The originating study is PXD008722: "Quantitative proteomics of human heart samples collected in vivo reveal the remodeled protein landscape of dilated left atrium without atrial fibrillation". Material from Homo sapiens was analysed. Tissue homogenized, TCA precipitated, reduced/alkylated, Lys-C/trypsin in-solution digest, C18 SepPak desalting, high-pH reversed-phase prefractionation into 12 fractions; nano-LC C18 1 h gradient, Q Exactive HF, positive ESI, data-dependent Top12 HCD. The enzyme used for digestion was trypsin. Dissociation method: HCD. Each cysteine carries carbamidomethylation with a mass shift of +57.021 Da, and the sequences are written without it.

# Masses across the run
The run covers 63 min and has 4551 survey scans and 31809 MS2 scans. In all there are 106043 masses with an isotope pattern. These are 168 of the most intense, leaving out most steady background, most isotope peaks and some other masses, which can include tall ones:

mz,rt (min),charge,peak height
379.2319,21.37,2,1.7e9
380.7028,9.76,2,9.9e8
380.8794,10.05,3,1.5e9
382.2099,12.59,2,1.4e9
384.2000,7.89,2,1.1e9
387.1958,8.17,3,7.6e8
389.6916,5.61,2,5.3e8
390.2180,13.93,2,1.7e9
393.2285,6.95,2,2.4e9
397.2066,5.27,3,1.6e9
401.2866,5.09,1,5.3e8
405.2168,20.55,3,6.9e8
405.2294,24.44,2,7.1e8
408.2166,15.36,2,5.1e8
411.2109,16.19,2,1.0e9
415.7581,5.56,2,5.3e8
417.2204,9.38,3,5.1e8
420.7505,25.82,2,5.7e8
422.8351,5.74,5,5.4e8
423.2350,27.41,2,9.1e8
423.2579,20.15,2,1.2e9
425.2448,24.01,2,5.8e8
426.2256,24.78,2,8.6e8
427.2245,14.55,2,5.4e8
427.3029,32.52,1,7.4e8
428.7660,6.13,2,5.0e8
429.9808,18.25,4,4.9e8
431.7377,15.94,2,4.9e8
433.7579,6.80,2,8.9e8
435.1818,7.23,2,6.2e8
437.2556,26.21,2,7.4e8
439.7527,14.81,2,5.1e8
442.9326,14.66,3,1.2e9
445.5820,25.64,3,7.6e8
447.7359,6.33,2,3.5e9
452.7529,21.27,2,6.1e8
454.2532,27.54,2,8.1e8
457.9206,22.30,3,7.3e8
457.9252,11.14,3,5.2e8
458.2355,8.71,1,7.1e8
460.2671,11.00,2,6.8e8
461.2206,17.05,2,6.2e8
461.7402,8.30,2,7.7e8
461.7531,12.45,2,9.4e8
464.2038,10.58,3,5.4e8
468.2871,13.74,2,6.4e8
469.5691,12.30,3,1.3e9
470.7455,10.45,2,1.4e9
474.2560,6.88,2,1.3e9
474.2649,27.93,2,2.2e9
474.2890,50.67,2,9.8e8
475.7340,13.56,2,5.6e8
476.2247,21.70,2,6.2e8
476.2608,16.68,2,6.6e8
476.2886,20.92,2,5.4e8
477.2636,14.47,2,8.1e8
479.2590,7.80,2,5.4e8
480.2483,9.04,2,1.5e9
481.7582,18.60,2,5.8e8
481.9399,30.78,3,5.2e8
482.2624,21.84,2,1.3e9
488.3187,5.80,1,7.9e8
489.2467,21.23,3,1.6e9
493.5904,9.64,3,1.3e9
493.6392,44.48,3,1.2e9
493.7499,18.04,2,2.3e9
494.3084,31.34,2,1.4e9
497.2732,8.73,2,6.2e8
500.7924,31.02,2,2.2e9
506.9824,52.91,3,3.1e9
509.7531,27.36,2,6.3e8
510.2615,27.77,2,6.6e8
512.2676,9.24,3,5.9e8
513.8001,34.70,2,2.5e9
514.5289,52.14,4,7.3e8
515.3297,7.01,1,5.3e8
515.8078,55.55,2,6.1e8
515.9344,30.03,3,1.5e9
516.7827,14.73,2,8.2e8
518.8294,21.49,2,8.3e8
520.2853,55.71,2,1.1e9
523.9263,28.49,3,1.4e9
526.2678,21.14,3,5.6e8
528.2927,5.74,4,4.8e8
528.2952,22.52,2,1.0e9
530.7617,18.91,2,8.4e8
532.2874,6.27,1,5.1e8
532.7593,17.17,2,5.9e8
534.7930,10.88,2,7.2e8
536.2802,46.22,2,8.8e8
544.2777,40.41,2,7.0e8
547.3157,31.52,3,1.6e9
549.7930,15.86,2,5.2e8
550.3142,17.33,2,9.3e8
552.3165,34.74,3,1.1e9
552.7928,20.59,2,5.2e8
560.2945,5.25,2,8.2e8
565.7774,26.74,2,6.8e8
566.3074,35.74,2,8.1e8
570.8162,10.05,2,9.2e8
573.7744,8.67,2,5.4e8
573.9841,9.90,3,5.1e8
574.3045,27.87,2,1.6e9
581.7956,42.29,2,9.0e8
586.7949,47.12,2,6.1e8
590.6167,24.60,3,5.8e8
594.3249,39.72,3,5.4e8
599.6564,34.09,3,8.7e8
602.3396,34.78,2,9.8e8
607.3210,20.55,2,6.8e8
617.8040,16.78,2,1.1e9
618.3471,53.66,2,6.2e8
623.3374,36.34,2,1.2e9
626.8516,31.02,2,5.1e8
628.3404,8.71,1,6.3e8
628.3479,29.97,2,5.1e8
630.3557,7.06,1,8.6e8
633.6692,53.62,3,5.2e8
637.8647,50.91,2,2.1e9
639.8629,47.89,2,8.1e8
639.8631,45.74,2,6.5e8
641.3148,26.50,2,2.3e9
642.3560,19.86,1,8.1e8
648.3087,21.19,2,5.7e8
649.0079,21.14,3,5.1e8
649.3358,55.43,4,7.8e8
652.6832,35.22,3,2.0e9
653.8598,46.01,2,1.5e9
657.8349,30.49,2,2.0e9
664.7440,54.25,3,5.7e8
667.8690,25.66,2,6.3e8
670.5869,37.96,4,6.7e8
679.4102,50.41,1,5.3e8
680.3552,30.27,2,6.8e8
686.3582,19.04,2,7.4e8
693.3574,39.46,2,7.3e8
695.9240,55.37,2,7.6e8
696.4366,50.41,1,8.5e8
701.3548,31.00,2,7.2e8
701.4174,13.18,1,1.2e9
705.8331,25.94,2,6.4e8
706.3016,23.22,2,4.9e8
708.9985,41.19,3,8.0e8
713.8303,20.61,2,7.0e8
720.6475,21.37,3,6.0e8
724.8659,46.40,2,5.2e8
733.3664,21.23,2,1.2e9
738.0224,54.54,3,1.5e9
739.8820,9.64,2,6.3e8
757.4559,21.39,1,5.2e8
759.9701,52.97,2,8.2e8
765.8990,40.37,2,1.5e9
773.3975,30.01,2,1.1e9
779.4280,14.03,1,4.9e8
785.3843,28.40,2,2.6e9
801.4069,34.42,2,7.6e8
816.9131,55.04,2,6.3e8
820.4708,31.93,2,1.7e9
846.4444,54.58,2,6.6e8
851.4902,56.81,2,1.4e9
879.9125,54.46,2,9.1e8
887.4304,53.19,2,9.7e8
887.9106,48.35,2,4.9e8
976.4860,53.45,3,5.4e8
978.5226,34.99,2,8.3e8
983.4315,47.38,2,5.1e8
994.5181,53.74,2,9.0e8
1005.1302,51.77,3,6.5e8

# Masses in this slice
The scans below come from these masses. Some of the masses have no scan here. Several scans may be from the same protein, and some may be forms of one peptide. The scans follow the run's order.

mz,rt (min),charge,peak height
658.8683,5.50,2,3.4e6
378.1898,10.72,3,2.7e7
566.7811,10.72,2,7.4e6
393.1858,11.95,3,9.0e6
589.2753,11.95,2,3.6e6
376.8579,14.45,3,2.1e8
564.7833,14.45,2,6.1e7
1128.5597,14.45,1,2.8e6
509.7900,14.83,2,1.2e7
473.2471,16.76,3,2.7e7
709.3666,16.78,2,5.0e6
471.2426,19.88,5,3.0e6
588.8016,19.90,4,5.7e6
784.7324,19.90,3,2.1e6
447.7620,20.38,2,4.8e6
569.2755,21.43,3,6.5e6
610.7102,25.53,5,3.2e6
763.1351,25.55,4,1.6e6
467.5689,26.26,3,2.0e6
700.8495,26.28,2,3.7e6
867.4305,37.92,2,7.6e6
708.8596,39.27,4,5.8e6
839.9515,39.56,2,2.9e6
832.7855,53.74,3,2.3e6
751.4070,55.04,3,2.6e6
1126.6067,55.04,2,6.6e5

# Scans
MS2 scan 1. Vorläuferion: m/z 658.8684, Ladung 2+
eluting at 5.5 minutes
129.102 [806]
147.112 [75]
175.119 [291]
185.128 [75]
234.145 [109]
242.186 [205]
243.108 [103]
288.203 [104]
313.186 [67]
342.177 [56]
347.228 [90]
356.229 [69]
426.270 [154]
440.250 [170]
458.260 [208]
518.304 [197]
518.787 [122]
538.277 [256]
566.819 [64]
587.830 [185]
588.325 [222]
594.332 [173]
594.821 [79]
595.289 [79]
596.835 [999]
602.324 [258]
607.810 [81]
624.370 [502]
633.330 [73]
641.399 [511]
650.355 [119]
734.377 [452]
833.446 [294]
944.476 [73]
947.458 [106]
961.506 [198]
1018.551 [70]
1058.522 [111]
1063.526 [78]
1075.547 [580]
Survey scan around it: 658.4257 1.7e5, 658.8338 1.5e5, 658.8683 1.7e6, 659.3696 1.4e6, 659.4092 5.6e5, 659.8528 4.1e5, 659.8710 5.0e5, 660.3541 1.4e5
Proposed peptide: LKNQVTDTNRK (firm, 99%)
Source protein: Exocyst complex component 6B (EXOC6B, Q9Y2D4)
Interpreted peaks: 129.102 [y1-H2O] | 147.112 [y1] | 242.186 [b2] | 342.177 [NQV internal] | 356.229 [b3] | 518.304 [y4] | 538.277 [y9^2] | 602.324 [y10^2] | 633.330 [y5] | 650.355 [prec-NH3^2] | 734.377 [y6] | 833.446 [y7] | 944.476 [y8-NH3] | 961.506 [y8] | 1058.522 [y9-NH3] | 1075.547 [y9]

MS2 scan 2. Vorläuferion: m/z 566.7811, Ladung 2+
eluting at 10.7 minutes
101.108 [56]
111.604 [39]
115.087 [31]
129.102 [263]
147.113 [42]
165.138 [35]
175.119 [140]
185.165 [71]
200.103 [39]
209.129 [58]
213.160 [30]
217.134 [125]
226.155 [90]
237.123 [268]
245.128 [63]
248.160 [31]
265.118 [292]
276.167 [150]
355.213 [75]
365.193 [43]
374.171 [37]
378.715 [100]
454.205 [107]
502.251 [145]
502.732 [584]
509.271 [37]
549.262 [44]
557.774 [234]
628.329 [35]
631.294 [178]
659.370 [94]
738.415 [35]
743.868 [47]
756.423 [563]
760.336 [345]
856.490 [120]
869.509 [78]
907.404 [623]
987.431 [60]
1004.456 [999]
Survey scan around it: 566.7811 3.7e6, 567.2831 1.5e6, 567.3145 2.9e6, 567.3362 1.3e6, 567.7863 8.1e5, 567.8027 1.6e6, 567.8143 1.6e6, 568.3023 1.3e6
Proposed peptide: KPFEEHW[+3.9949]R (good, 90%)
Source protein: Succinate dehydrogenase [ubiquinone] flavoprotein subunit, mitochondrial (SDHA, P31040)
Interpreted peaks: 101.108 [a1] | 175.119 [y1] | 209.129 [b2-NH3] | 217.134 [PF-CO internal] | 226.155 [b2] | 245.128 [PF internal] | 355.213 [b3-H2O] | 365.193 [y2] | 374.171 [PFE internal] | 454.205 [y6^2] | 502.251 [y3] | 502.732 [y7^2] | 557.774 [prec-H2O^2] | 631.294 [y4] | 760.336 [y5] | 907.404 [y6] | 987.431 [y7-NH3] | 1004.456 [y7]

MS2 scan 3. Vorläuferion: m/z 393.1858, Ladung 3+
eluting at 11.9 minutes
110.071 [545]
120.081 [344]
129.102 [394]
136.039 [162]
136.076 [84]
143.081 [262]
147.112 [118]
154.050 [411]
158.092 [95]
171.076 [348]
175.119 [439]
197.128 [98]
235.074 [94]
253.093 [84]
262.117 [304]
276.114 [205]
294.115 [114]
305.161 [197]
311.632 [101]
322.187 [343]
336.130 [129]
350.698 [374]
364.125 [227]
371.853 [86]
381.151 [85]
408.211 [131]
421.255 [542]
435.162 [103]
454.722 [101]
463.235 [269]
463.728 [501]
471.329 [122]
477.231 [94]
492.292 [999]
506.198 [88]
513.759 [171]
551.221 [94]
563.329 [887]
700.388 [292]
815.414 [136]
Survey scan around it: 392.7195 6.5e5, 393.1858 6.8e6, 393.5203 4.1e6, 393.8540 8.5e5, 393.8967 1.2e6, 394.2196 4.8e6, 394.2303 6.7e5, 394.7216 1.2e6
Proposed peptide: SM[+15.9949]QN[+0.9840]HAAVFR (firm, 99%)
Source protein: Succinate dehydrogenase [ubiquinone] flavoprotein subunit, mitochondrial (SDHA, P31040)
Interpreted peaks: 110.071 [immonium H] | 120.081 [immonium F] | 143.081 [AA internal] | 158.092 [y1-NH3] | 171.076 [b2-CH4SO] | 175.119 [y1] | 235.074 [b2] | 253.093 [N[+0.9840]H internal] | 305.161 [y2-NH3] | 322.187 [y2] | 350.698 [y6^2] | 371.853 [prec-CH4SO^3] | 381.151 [QN[+0.9840]H internal] | 408.211 [y7^2] | 421.255 [y3] | 463.728 [y8-NH3^2] | 492.292 [y4] | 551.221 [b5-CH4SO] | 563.329 [y5] | 700.388 [y6] | 815.414 [y7]

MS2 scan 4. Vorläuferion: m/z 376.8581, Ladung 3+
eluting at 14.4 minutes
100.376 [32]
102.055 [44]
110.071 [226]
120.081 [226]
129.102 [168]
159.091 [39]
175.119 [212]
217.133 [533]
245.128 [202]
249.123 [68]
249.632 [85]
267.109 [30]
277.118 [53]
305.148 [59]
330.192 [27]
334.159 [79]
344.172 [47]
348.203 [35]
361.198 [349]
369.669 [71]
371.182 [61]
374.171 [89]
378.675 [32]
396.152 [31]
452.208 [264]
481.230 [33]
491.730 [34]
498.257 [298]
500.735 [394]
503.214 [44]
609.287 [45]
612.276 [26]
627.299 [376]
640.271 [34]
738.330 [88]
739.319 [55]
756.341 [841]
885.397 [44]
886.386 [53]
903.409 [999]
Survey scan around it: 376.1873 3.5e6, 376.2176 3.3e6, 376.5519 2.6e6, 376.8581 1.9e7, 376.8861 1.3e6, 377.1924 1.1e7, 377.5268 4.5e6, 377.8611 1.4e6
Compared with scan 2, this peptide measures about 4.00 Da lighter. The peaks in common include that scan's y1. Shifted by that mass: that scan's y2 to 361.198, y3 to 498.257, y4 to 627.299, y5 to 756.341, y6 to 903.409.
Proposed peptide: KPFEEHWR (firm, 99%)
Source protein: Succinate dehydrogenase [ubiquinone] flavoprotein subunit, mitochondrial (SDHA, P31040)
Interpreted peaks: 102.055 [immonium E] | 110.071 [immonium H] | 120.081 [immonium F] | 159.091 [immonium W] | 175.119 [y1] | 217.133 [PF-CO internal] | 245.128 [PF internal] | 249.123 [FE-CO internal] | 249.632 [y3^2] | 267.109 [EH internal] | 277.118 [FE internal] | 305.148 [y4-H2O^2] | 334.159 [y7^3] | 344.172 [y2-NH3] | 361.198 [y2] | 369.669 [y5-H2O^2] | 371.182 [prec-NH3^3] | 374.171 [PFE internal] | 378.675 [y5^2] | 396.152 [EEH internal] | 452.208 [y6^2] | 481.230 [y3-NH3] | 491.730 [y7-H2O^2] | 498.257 [y3] | 500.735 [y7^2] | 503.214 [PFEE internal] | 609.287 [y4-H2O] | 627.299 [y4] | 640.271 [PFEEH internal] | 738.330 [y5-H2O] | 739.319 [y5-NH3] | 756.341 [y5] | 885.397 [y6-H2O] | 886.386 [y6-NH3] | 903.409 [y6]

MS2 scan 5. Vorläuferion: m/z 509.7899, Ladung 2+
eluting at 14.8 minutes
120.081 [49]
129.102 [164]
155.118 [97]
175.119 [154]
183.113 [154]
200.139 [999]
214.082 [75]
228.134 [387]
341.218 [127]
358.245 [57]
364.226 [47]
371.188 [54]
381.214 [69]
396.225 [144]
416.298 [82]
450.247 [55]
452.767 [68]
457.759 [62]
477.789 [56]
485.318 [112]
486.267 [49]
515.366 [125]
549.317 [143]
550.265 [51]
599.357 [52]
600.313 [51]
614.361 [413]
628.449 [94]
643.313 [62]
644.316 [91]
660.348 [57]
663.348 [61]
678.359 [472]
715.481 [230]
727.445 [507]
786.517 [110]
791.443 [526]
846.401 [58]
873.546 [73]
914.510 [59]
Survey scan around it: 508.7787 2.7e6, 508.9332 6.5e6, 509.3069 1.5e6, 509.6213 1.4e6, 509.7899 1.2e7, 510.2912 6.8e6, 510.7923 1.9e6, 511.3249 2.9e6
Proposed peptide: NLIEVM[+15.9949]RK (firm, 99%)
Source protein: Sorting and assembly machinery component 50 homolog (SAMM50, Q9Y512)
Interpreted peaks: 129.102 [y1-H2O] | 200.139 [a2] | 228.134 [b2] | 341.218 [b3] | 364.226 [y6-CH4SO^2] | 396.225 [y6^2] | 450.247 [y3] | 452.767 [y7^2] | 477.789 [prec-CH4SO^2] | 485.318 [y4-CH4SO] | 549.317 [y4] | 614.361 [y5-CH4SO] | 660.348 [y5-H2O] | 678.359 [y5] | 727.445 [y6-CH4SO] | 791.443 [y6]

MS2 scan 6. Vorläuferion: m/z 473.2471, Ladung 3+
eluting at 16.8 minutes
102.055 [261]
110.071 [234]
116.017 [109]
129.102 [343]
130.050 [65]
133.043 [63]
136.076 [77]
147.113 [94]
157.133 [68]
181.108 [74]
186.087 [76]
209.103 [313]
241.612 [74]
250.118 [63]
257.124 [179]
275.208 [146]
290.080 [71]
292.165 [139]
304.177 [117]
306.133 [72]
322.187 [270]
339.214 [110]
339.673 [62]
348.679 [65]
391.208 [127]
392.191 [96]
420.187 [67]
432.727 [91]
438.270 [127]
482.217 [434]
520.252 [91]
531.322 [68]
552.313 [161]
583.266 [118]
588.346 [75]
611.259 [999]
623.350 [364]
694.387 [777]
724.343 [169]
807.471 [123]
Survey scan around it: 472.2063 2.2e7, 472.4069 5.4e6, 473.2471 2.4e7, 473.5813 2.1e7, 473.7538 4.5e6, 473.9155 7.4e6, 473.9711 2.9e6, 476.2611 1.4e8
Proposed peptide: HAICEIAANYKK (firm, 99%)
Source protein: Isoform 2 of Spectrin beta chain, erythrocytic (SPTB, P11277-2)
Interpreted peaks: 102.055 [immonium E] | 110.071 [immonium H] | 129.102 [y1-H2O] | 133.043 [immonium C(cam)] | 136.076 [immonium Y] | 147.113 [y1] | 181.108 [a2] | 186.087 [AN internal] | 209.103 [b2] | 241.612 [b4^2] | 257.124 [AAN internal] | 275.208 [y2] | 290.080 [CE internal] | 292.165 [YK internal] | 304.177 [b3-H2O] | 306.133 [b5^2] | 322.187 [b3] | 420.187 [AANY internal] | 438.270 [y3] | 482.217 [b4] | 552.313 [y4] | 583.266 [a5] | 611.259 [b5] | 623.350 [y5] | 694.387 [y6] | 724.343 [b6] | 807.471 [y7]

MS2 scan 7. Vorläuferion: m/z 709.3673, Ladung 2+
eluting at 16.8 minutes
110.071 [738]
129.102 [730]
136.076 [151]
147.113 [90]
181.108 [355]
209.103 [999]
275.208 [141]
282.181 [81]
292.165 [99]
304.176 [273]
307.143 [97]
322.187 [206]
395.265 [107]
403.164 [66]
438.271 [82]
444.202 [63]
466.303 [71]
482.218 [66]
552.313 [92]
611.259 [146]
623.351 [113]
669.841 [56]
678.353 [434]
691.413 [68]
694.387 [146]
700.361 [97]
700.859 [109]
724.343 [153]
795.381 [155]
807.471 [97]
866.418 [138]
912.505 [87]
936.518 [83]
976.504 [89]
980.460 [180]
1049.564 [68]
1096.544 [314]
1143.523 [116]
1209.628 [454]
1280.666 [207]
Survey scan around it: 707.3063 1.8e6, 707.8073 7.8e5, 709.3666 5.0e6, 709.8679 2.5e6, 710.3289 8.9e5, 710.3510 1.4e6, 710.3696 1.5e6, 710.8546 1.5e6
The same neutral mass as scan 6, in a different charge state and at about the same time. Shared peaks include scan 6's b6, y1, y2, y3, y4, y5, y6 and y7.
Proposed peptide: HAICEIAANYKK (firm, 99%)
Source protein: Isoform 2 of Spectrin beta chain, erythrocytic (SPTB, P11277-2)
Interpreted peaks: 110.071 [immonium H] | 129.102 [y1-H2O] | 136.076 [immonium Y] | 147.113 [y1] | 181.108 [a2] | 209.103 [b2] | 275.208 [y2] | 292.165 [YK internal] | 304.176 [b3-H2O] | 322.187 [b3] | 403.164 [ICE internal] | 438.271 [y3] | 482.218 [b4] | 552.313 [y4] | 611.259 [b5] | 623.351 [y5] | 694.387 [y6] | 700.361 [prec-H2O^2] | 700.859 [prec-NH3^2] | 724.343 [b6] | 795.381 [b7] | 807.471 [y7] | 866.418 [b8] | 936.518 [y8] | 980.460 [b9] | 1096.544 [y9] | 1143.523 [b10] | 1209.628 [y10] | 1280.666 [y11]

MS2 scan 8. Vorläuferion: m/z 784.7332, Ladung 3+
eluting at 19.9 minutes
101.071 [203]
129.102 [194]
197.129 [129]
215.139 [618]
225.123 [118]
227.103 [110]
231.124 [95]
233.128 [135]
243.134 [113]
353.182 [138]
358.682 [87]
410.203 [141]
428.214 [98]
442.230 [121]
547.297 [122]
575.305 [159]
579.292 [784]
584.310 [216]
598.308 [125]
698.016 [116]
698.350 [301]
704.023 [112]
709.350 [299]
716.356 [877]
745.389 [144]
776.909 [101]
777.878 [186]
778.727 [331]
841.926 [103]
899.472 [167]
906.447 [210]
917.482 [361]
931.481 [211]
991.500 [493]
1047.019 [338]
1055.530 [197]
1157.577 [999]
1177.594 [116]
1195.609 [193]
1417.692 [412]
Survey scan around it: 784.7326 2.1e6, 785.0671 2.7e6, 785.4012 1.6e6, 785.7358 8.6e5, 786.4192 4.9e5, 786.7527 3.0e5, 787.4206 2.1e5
Proposed peptide: EIQGIEKHPYPESKPEEVSR (firm, 99%)
Source protein: Protein phosphatase 1 regulatory subunit 3A (PPP1R3A, Q16821)
Interpreted peaks: 101.071 [immonium Q] | 215.139 [a2] | 225.123 [b2-H2O] | 227.103 [PE internal] | 243.134 [b2] | 353.182 [b3-H2O] | 358.682 [y6^2] | 410.203 [b4-H2O] | 428.214 [b4] | 442.230 [PESK internal] | 579.292 [y10^2] | 598.308 [b10^2] | 698.350 [y6-H2O] | 704.023 [y18^3] | 709.350 [y12^2] | 716.356 [y6] | 777.878 [y13^2] | 778.727 [prec-H2O^3] | 841.926 [y14^2] | 906.447 [y15^2] | 917.482 [b8-H2O] | 931.481 [y8] | 991.500 [y17^2] | 1047.019 [y18-NH3^2] | 1055.530 [y18^2] | 1157.577 [y10] | 1177.594 [b10-H2O] | 1195.609 [b10] | 1417.692 [y12]

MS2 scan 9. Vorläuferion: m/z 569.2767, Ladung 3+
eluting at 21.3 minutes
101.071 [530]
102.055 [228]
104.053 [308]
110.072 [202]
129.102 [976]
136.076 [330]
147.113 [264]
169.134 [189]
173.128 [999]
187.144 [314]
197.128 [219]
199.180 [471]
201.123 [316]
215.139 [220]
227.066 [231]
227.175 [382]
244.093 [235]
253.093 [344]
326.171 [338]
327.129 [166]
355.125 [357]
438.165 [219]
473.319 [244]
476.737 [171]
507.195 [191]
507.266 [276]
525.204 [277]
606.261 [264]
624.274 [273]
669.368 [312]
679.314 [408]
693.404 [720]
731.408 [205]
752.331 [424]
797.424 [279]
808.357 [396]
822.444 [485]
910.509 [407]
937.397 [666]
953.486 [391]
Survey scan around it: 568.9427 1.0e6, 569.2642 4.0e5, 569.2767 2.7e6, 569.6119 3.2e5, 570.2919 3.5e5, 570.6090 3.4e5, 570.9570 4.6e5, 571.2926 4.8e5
Proposed peptide: DHGQSVQMEGYLGRK as its M+1 isotope (firm, 99%)
Source protein: Isoform 2 of Spectrin beta chain, erythrocytic (SPTB, P11277-2)
Interpreted peaks: 101.071 [immonium Q] | 102.055 [immonium E] | 104.053 [immonium M] | 110.072 [immonium H] | 129.102 [y1-H2O] | 136.076 [immonium Y] | 147.113 [y1] | 253.093 [b2] | 473.319 [y4] | 507.195 [b5-H2O] | 525.204 [b5] | 606.261 [b6-H2O] | 624.274 [b6] | 693.404 [y6] | 752.331 [b7] | 822.444 [y7] | 953.486 [y8]

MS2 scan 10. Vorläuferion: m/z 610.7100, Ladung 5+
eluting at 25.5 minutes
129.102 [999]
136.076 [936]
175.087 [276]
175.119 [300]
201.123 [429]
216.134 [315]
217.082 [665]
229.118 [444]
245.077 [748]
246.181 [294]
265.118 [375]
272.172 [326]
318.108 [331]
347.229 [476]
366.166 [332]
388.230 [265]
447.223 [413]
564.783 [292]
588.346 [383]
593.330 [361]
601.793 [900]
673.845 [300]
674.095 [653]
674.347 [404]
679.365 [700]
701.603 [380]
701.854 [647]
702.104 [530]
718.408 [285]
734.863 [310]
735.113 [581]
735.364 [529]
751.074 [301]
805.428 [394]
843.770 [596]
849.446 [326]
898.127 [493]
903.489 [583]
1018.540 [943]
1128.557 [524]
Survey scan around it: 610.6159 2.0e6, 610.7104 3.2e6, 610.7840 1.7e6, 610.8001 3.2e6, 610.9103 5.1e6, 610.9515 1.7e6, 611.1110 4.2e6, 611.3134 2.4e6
Proposed peptide: IDEYDYSKPIQGQQKKPFEEHWRK (good, 90%)
Source protein: Succinate dehydrogenase [ubiquinone] flavoprotein subunit, mitochondrial (SDHA, P31040)
Interpreted peaks: 129.102 [y1-H2O] | 136.076 [immonium Y] | 201.123 [a2] | 229.118 [b2] | 564.783 [y8^2] | 679.365 [y16^3] | 751.074 [y18^3] | 805.428 [y19^3] | 843.770 [y20^3] | 849.446 [y13^2] | 898.127 [y21^3] | 1018.540 [y16^2] | 1128.557 [y8]

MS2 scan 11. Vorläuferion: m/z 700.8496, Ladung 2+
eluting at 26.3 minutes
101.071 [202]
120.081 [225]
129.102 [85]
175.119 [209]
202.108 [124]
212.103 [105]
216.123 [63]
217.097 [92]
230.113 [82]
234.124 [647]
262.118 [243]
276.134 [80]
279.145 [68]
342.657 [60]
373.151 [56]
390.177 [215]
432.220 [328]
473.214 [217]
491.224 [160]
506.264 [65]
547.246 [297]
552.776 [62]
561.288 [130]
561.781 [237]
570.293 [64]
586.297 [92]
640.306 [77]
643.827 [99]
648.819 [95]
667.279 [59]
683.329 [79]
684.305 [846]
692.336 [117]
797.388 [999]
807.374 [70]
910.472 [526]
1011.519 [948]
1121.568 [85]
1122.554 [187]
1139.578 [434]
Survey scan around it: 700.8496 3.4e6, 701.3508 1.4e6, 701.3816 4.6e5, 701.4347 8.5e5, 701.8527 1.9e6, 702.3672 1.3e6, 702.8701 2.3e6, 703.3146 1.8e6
Proposed peptide: NFQTILHDQER (firm, 99%)
Source protein: Protein phosphatase 1 regulatory subunit 3A (PPP1R3A, Q16821)
Interpreted peaks: 101.071 [immonium Q] | 120.081 [immonium F] | 175.119 [y1] | 212.103 [QT-H2O internal] | 230.113 [QT internal] | 234.124 [a2] | 262.118 [b2] | 276.134 [FQ internal] | 342.657 [y5^2] | 373.151 [b3-NH3] | 390.177 [b3] | 432.220 [y3] | 473.214 [b4-H2O] | 491.224 [b4] | 506.264 [y8^2] | 547.246 [y4] | 561.288 [y9-H2O^2] | 561.781 [y9-NH3^2] | 570.293 [y9^2] | 586.297 [b5-H2O] | 643.827 [y10^2] | 667.279 [y5-NH3] | 684.305 [y5] | 692.336 [prec-NH3^2] | 797.388 [y6] | 910.472 [y7] | 1011.519 [y8] | 1121.568 [y9-H2O] | 1122.554 [y9-NH3] | 1139.578 [y9]

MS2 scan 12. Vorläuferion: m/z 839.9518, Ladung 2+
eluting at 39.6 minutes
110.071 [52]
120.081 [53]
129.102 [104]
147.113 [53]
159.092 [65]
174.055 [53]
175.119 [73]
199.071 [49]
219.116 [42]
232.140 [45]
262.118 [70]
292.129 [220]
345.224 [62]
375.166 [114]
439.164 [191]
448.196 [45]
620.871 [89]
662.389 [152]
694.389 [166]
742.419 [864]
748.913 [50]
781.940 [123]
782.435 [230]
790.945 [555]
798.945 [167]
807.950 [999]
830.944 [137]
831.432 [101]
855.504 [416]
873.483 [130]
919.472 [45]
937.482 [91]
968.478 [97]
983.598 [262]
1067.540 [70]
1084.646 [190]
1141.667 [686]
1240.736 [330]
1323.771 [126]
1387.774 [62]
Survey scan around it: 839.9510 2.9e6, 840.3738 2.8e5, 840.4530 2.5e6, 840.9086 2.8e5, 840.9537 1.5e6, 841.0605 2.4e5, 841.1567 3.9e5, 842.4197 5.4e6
Proposed peptide: no peptide assigned

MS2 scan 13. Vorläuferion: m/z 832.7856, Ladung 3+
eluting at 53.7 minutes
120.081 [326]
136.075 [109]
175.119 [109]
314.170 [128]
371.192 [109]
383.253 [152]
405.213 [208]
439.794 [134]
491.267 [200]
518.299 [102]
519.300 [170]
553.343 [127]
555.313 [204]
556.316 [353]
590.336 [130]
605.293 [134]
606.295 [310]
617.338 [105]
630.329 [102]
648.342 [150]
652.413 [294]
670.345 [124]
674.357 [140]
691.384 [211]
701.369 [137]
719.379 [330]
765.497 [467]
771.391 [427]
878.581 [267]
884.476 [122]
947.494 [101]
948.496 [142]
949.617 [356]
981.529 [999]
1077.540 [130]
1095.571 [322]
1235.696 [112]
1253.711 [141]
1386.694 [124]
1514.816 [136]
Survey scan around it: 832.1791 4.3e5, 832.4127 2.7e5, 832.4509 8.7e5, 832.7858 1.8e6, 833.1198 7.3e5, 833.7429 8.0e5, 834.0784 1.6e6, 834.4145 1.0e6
Proposed peptide: SRIPVVLLACGSFNPITNMHLR as its M+1 isotope (firm, 99%)
Source protein: Nicotinamide/nicotinic acid mononucleotide adenylyltransferase 3 (NMNAT3, Q96T66)
Interpreted peaks: 120.081 [immonium F] | 175.119 [y1] | 383.253 [b7^2] | 439.794 [b8^2] | 491.267 [y8^2] | 553.343 [b5] | 652.413 [b6] | 670.345 [y5] | 765.497 [b7] | 771.391 [y6] | 878.581 [b8] | 884.476 [y7] | 949.617 [b9] | 981.529 [y8] | 1095.571 [y9] | 1235.696 [b12-H2O] | 1253.711 [b12] | 1386.694 [y12] | 1514.816 [b14]

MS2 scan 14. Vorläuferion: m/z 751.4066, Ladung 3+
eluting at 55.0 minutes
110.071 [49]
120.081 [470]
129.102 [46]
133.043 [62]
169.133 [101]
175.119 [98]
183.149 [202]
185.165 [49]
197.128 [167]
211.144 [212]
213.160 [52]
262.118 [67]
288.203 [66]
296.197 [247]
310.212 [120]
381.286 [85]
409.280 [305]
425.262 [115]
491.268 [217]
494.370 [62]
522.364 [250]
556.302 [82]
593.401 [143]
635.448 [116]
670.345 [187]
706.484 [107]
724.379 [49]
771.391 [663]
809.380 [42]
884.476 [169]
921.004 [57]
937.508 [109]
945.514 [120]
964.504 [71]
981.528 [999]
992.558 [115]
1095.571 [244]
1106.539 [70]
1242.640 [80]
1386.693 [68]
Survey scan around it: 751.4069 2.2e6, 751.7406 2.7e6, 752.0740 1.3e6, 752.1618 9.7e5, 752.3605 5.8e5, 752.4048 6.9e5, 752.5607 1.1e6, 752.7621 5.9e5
Proposed peptide: IPVVLLACGSFNPITNMHLR (firm, 99%)
Source protein: Nicotinamide/nicotinic acid mononucleotide adenylyltransferase 3 (NMNAT3, Q96T66)
Interpreted peaks: 110.071 [immonium H] | 120.081 [immonium F] | 133.043 [immonium C(cam)] | 169.133 [PV-CO internal] | 175.119 [y1] | 183.149 [a2] | 185.165 [VL-CO internal] | 197.128 [PV internal] | 211.144 [b2] | 213.160 [VL internal] | 262.118 [FN internal] | 288.203 [y2] | 296.197 [PVV internal] | 310.212 [b3] | 381.286 [a4] | 409.280 [b4] | 425.262 [y3] | 491.268 [y8^2] | 494.370 [a5] | 522.364 [b5] | 556.302 [y4] | 593.401 [PVVLLA internal] | 635.448 [b6] | 670.345 [y5] | 706.484 [b7] | 771.391 [y6] | 809.380 [y14^2] | 884.476 [y7] | 964.504 [y8-NH3] | 981.528 [y8] | 992.558 [b10-H2O] | 1095.571 [y9] | 1242.640 [y10] | 1386.693 [y12]

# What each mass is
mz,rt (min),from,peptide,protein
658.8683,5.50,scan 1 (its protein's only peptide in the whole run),LKNQVTDTNRK,EXOC6B (rests on one peptide)
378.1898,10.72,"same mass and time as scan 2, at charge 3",KPFEEHW[+3.9949]R,SDHA
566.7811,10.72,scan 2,KPFEEHW[+3.9949]R,SDHA
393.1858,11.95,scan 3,SM[+15.9949]QN[+0.9840]HAAVFR,SDHA
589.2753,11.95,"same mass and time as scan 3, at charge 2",SM[+15.9949]QN[+0.9840]HAAVFR,SDHA
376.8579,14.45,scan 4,KPFEEHWR,SDHA
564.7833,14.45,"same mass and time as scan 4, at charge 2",KPFEEHWR,SDHA
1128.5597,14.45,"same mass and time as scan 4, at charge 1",KPFEEHWR,SDHA
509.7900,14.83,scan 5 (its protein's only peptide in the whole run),NLIEVM[+15.9949]RK,SAMM50 (rests on one peptide)
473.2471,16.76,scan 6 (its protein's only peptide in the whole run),HAICEIAANYKK,SPTB (rests on one peptide)
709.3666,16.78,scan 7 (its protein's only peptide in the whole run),HAICEIAANYKK,SPTB (rests on one peptide)
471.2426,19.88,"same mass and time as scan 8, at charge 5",EIQGIEKHPYPESKPEEVSR,PPP1R3A
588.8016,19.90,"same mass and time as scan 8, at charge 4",EIQGIEKHPYPESKPEEVSR,PPP1R3A
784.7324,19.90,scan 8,EIQGIEKHPYPESKPEEVSR,PPP1R3A
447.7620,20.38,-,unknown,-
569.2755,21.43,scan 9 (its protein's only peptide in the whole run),DHGQSVQMEGYLGRK as its M+1 isotope,SPTB (rests on one peptide)
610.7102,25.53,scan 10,IDEYDYSKPIQGQQKKPFEEHWRK,SDHA
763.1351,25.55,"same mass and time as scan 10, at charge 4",IDEYDYSKPIQGQQKKPFEEHWRK,SDHA
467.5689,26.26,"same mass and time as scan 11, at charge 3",NFQTILHDQER,PPP1R3A
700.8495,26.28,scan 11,NFQTILHDQER,PPP1R3A
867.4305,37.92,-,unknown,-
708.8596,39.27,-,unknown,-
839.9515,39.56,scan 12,unknown,-
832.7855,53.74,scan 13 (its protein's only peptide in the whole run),SRIPVVLLACGSFNPITNMHLR as its M+1 isotope,NMNAT3 (rests on one peptide)
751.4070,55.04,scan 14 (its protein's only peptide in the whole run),IPVVLLACGSFNPITNMHLR,NMNAT3 (rests on one peptide)
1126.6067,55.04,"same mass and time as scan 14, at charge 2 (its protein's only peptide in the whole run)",IPVVLLACGSFNPITNMHLR,NMNAT3 (rests on one peptide)

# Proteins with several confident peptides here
- Scans 2, 3, 4 and 10: 3 peptides of Succinate dehydrogenase [ubiquinone] flavoprotein subunit, mitochondrial (SDHA, P31040). These scans cover residues 518-527 and 601-624 of its 664 residues.
- Scans 6, 7 and 9: 2 peptides of Isoform 2 of Spectrin beta chain, erythrocytic (SPTB, P11277-2). These scans cover residues 2174-2188 and 2240-2251 of its 2328 residues.
- Scans 8 and 11: 2 peptides of Protein phosphatase 1 regulatory subunit 3A (PPP1R3A, Q16821). These scans cover residues 533-543 and 959-978 of its 1122 residues.
- Scans 13 and 14: 2 peptides of Nicotinamide/nicotinic acid mononucleotide adenylyltransferase 3 (NMNAT3, Q96T66). These scans cover residues 3-24 of its 252 residues.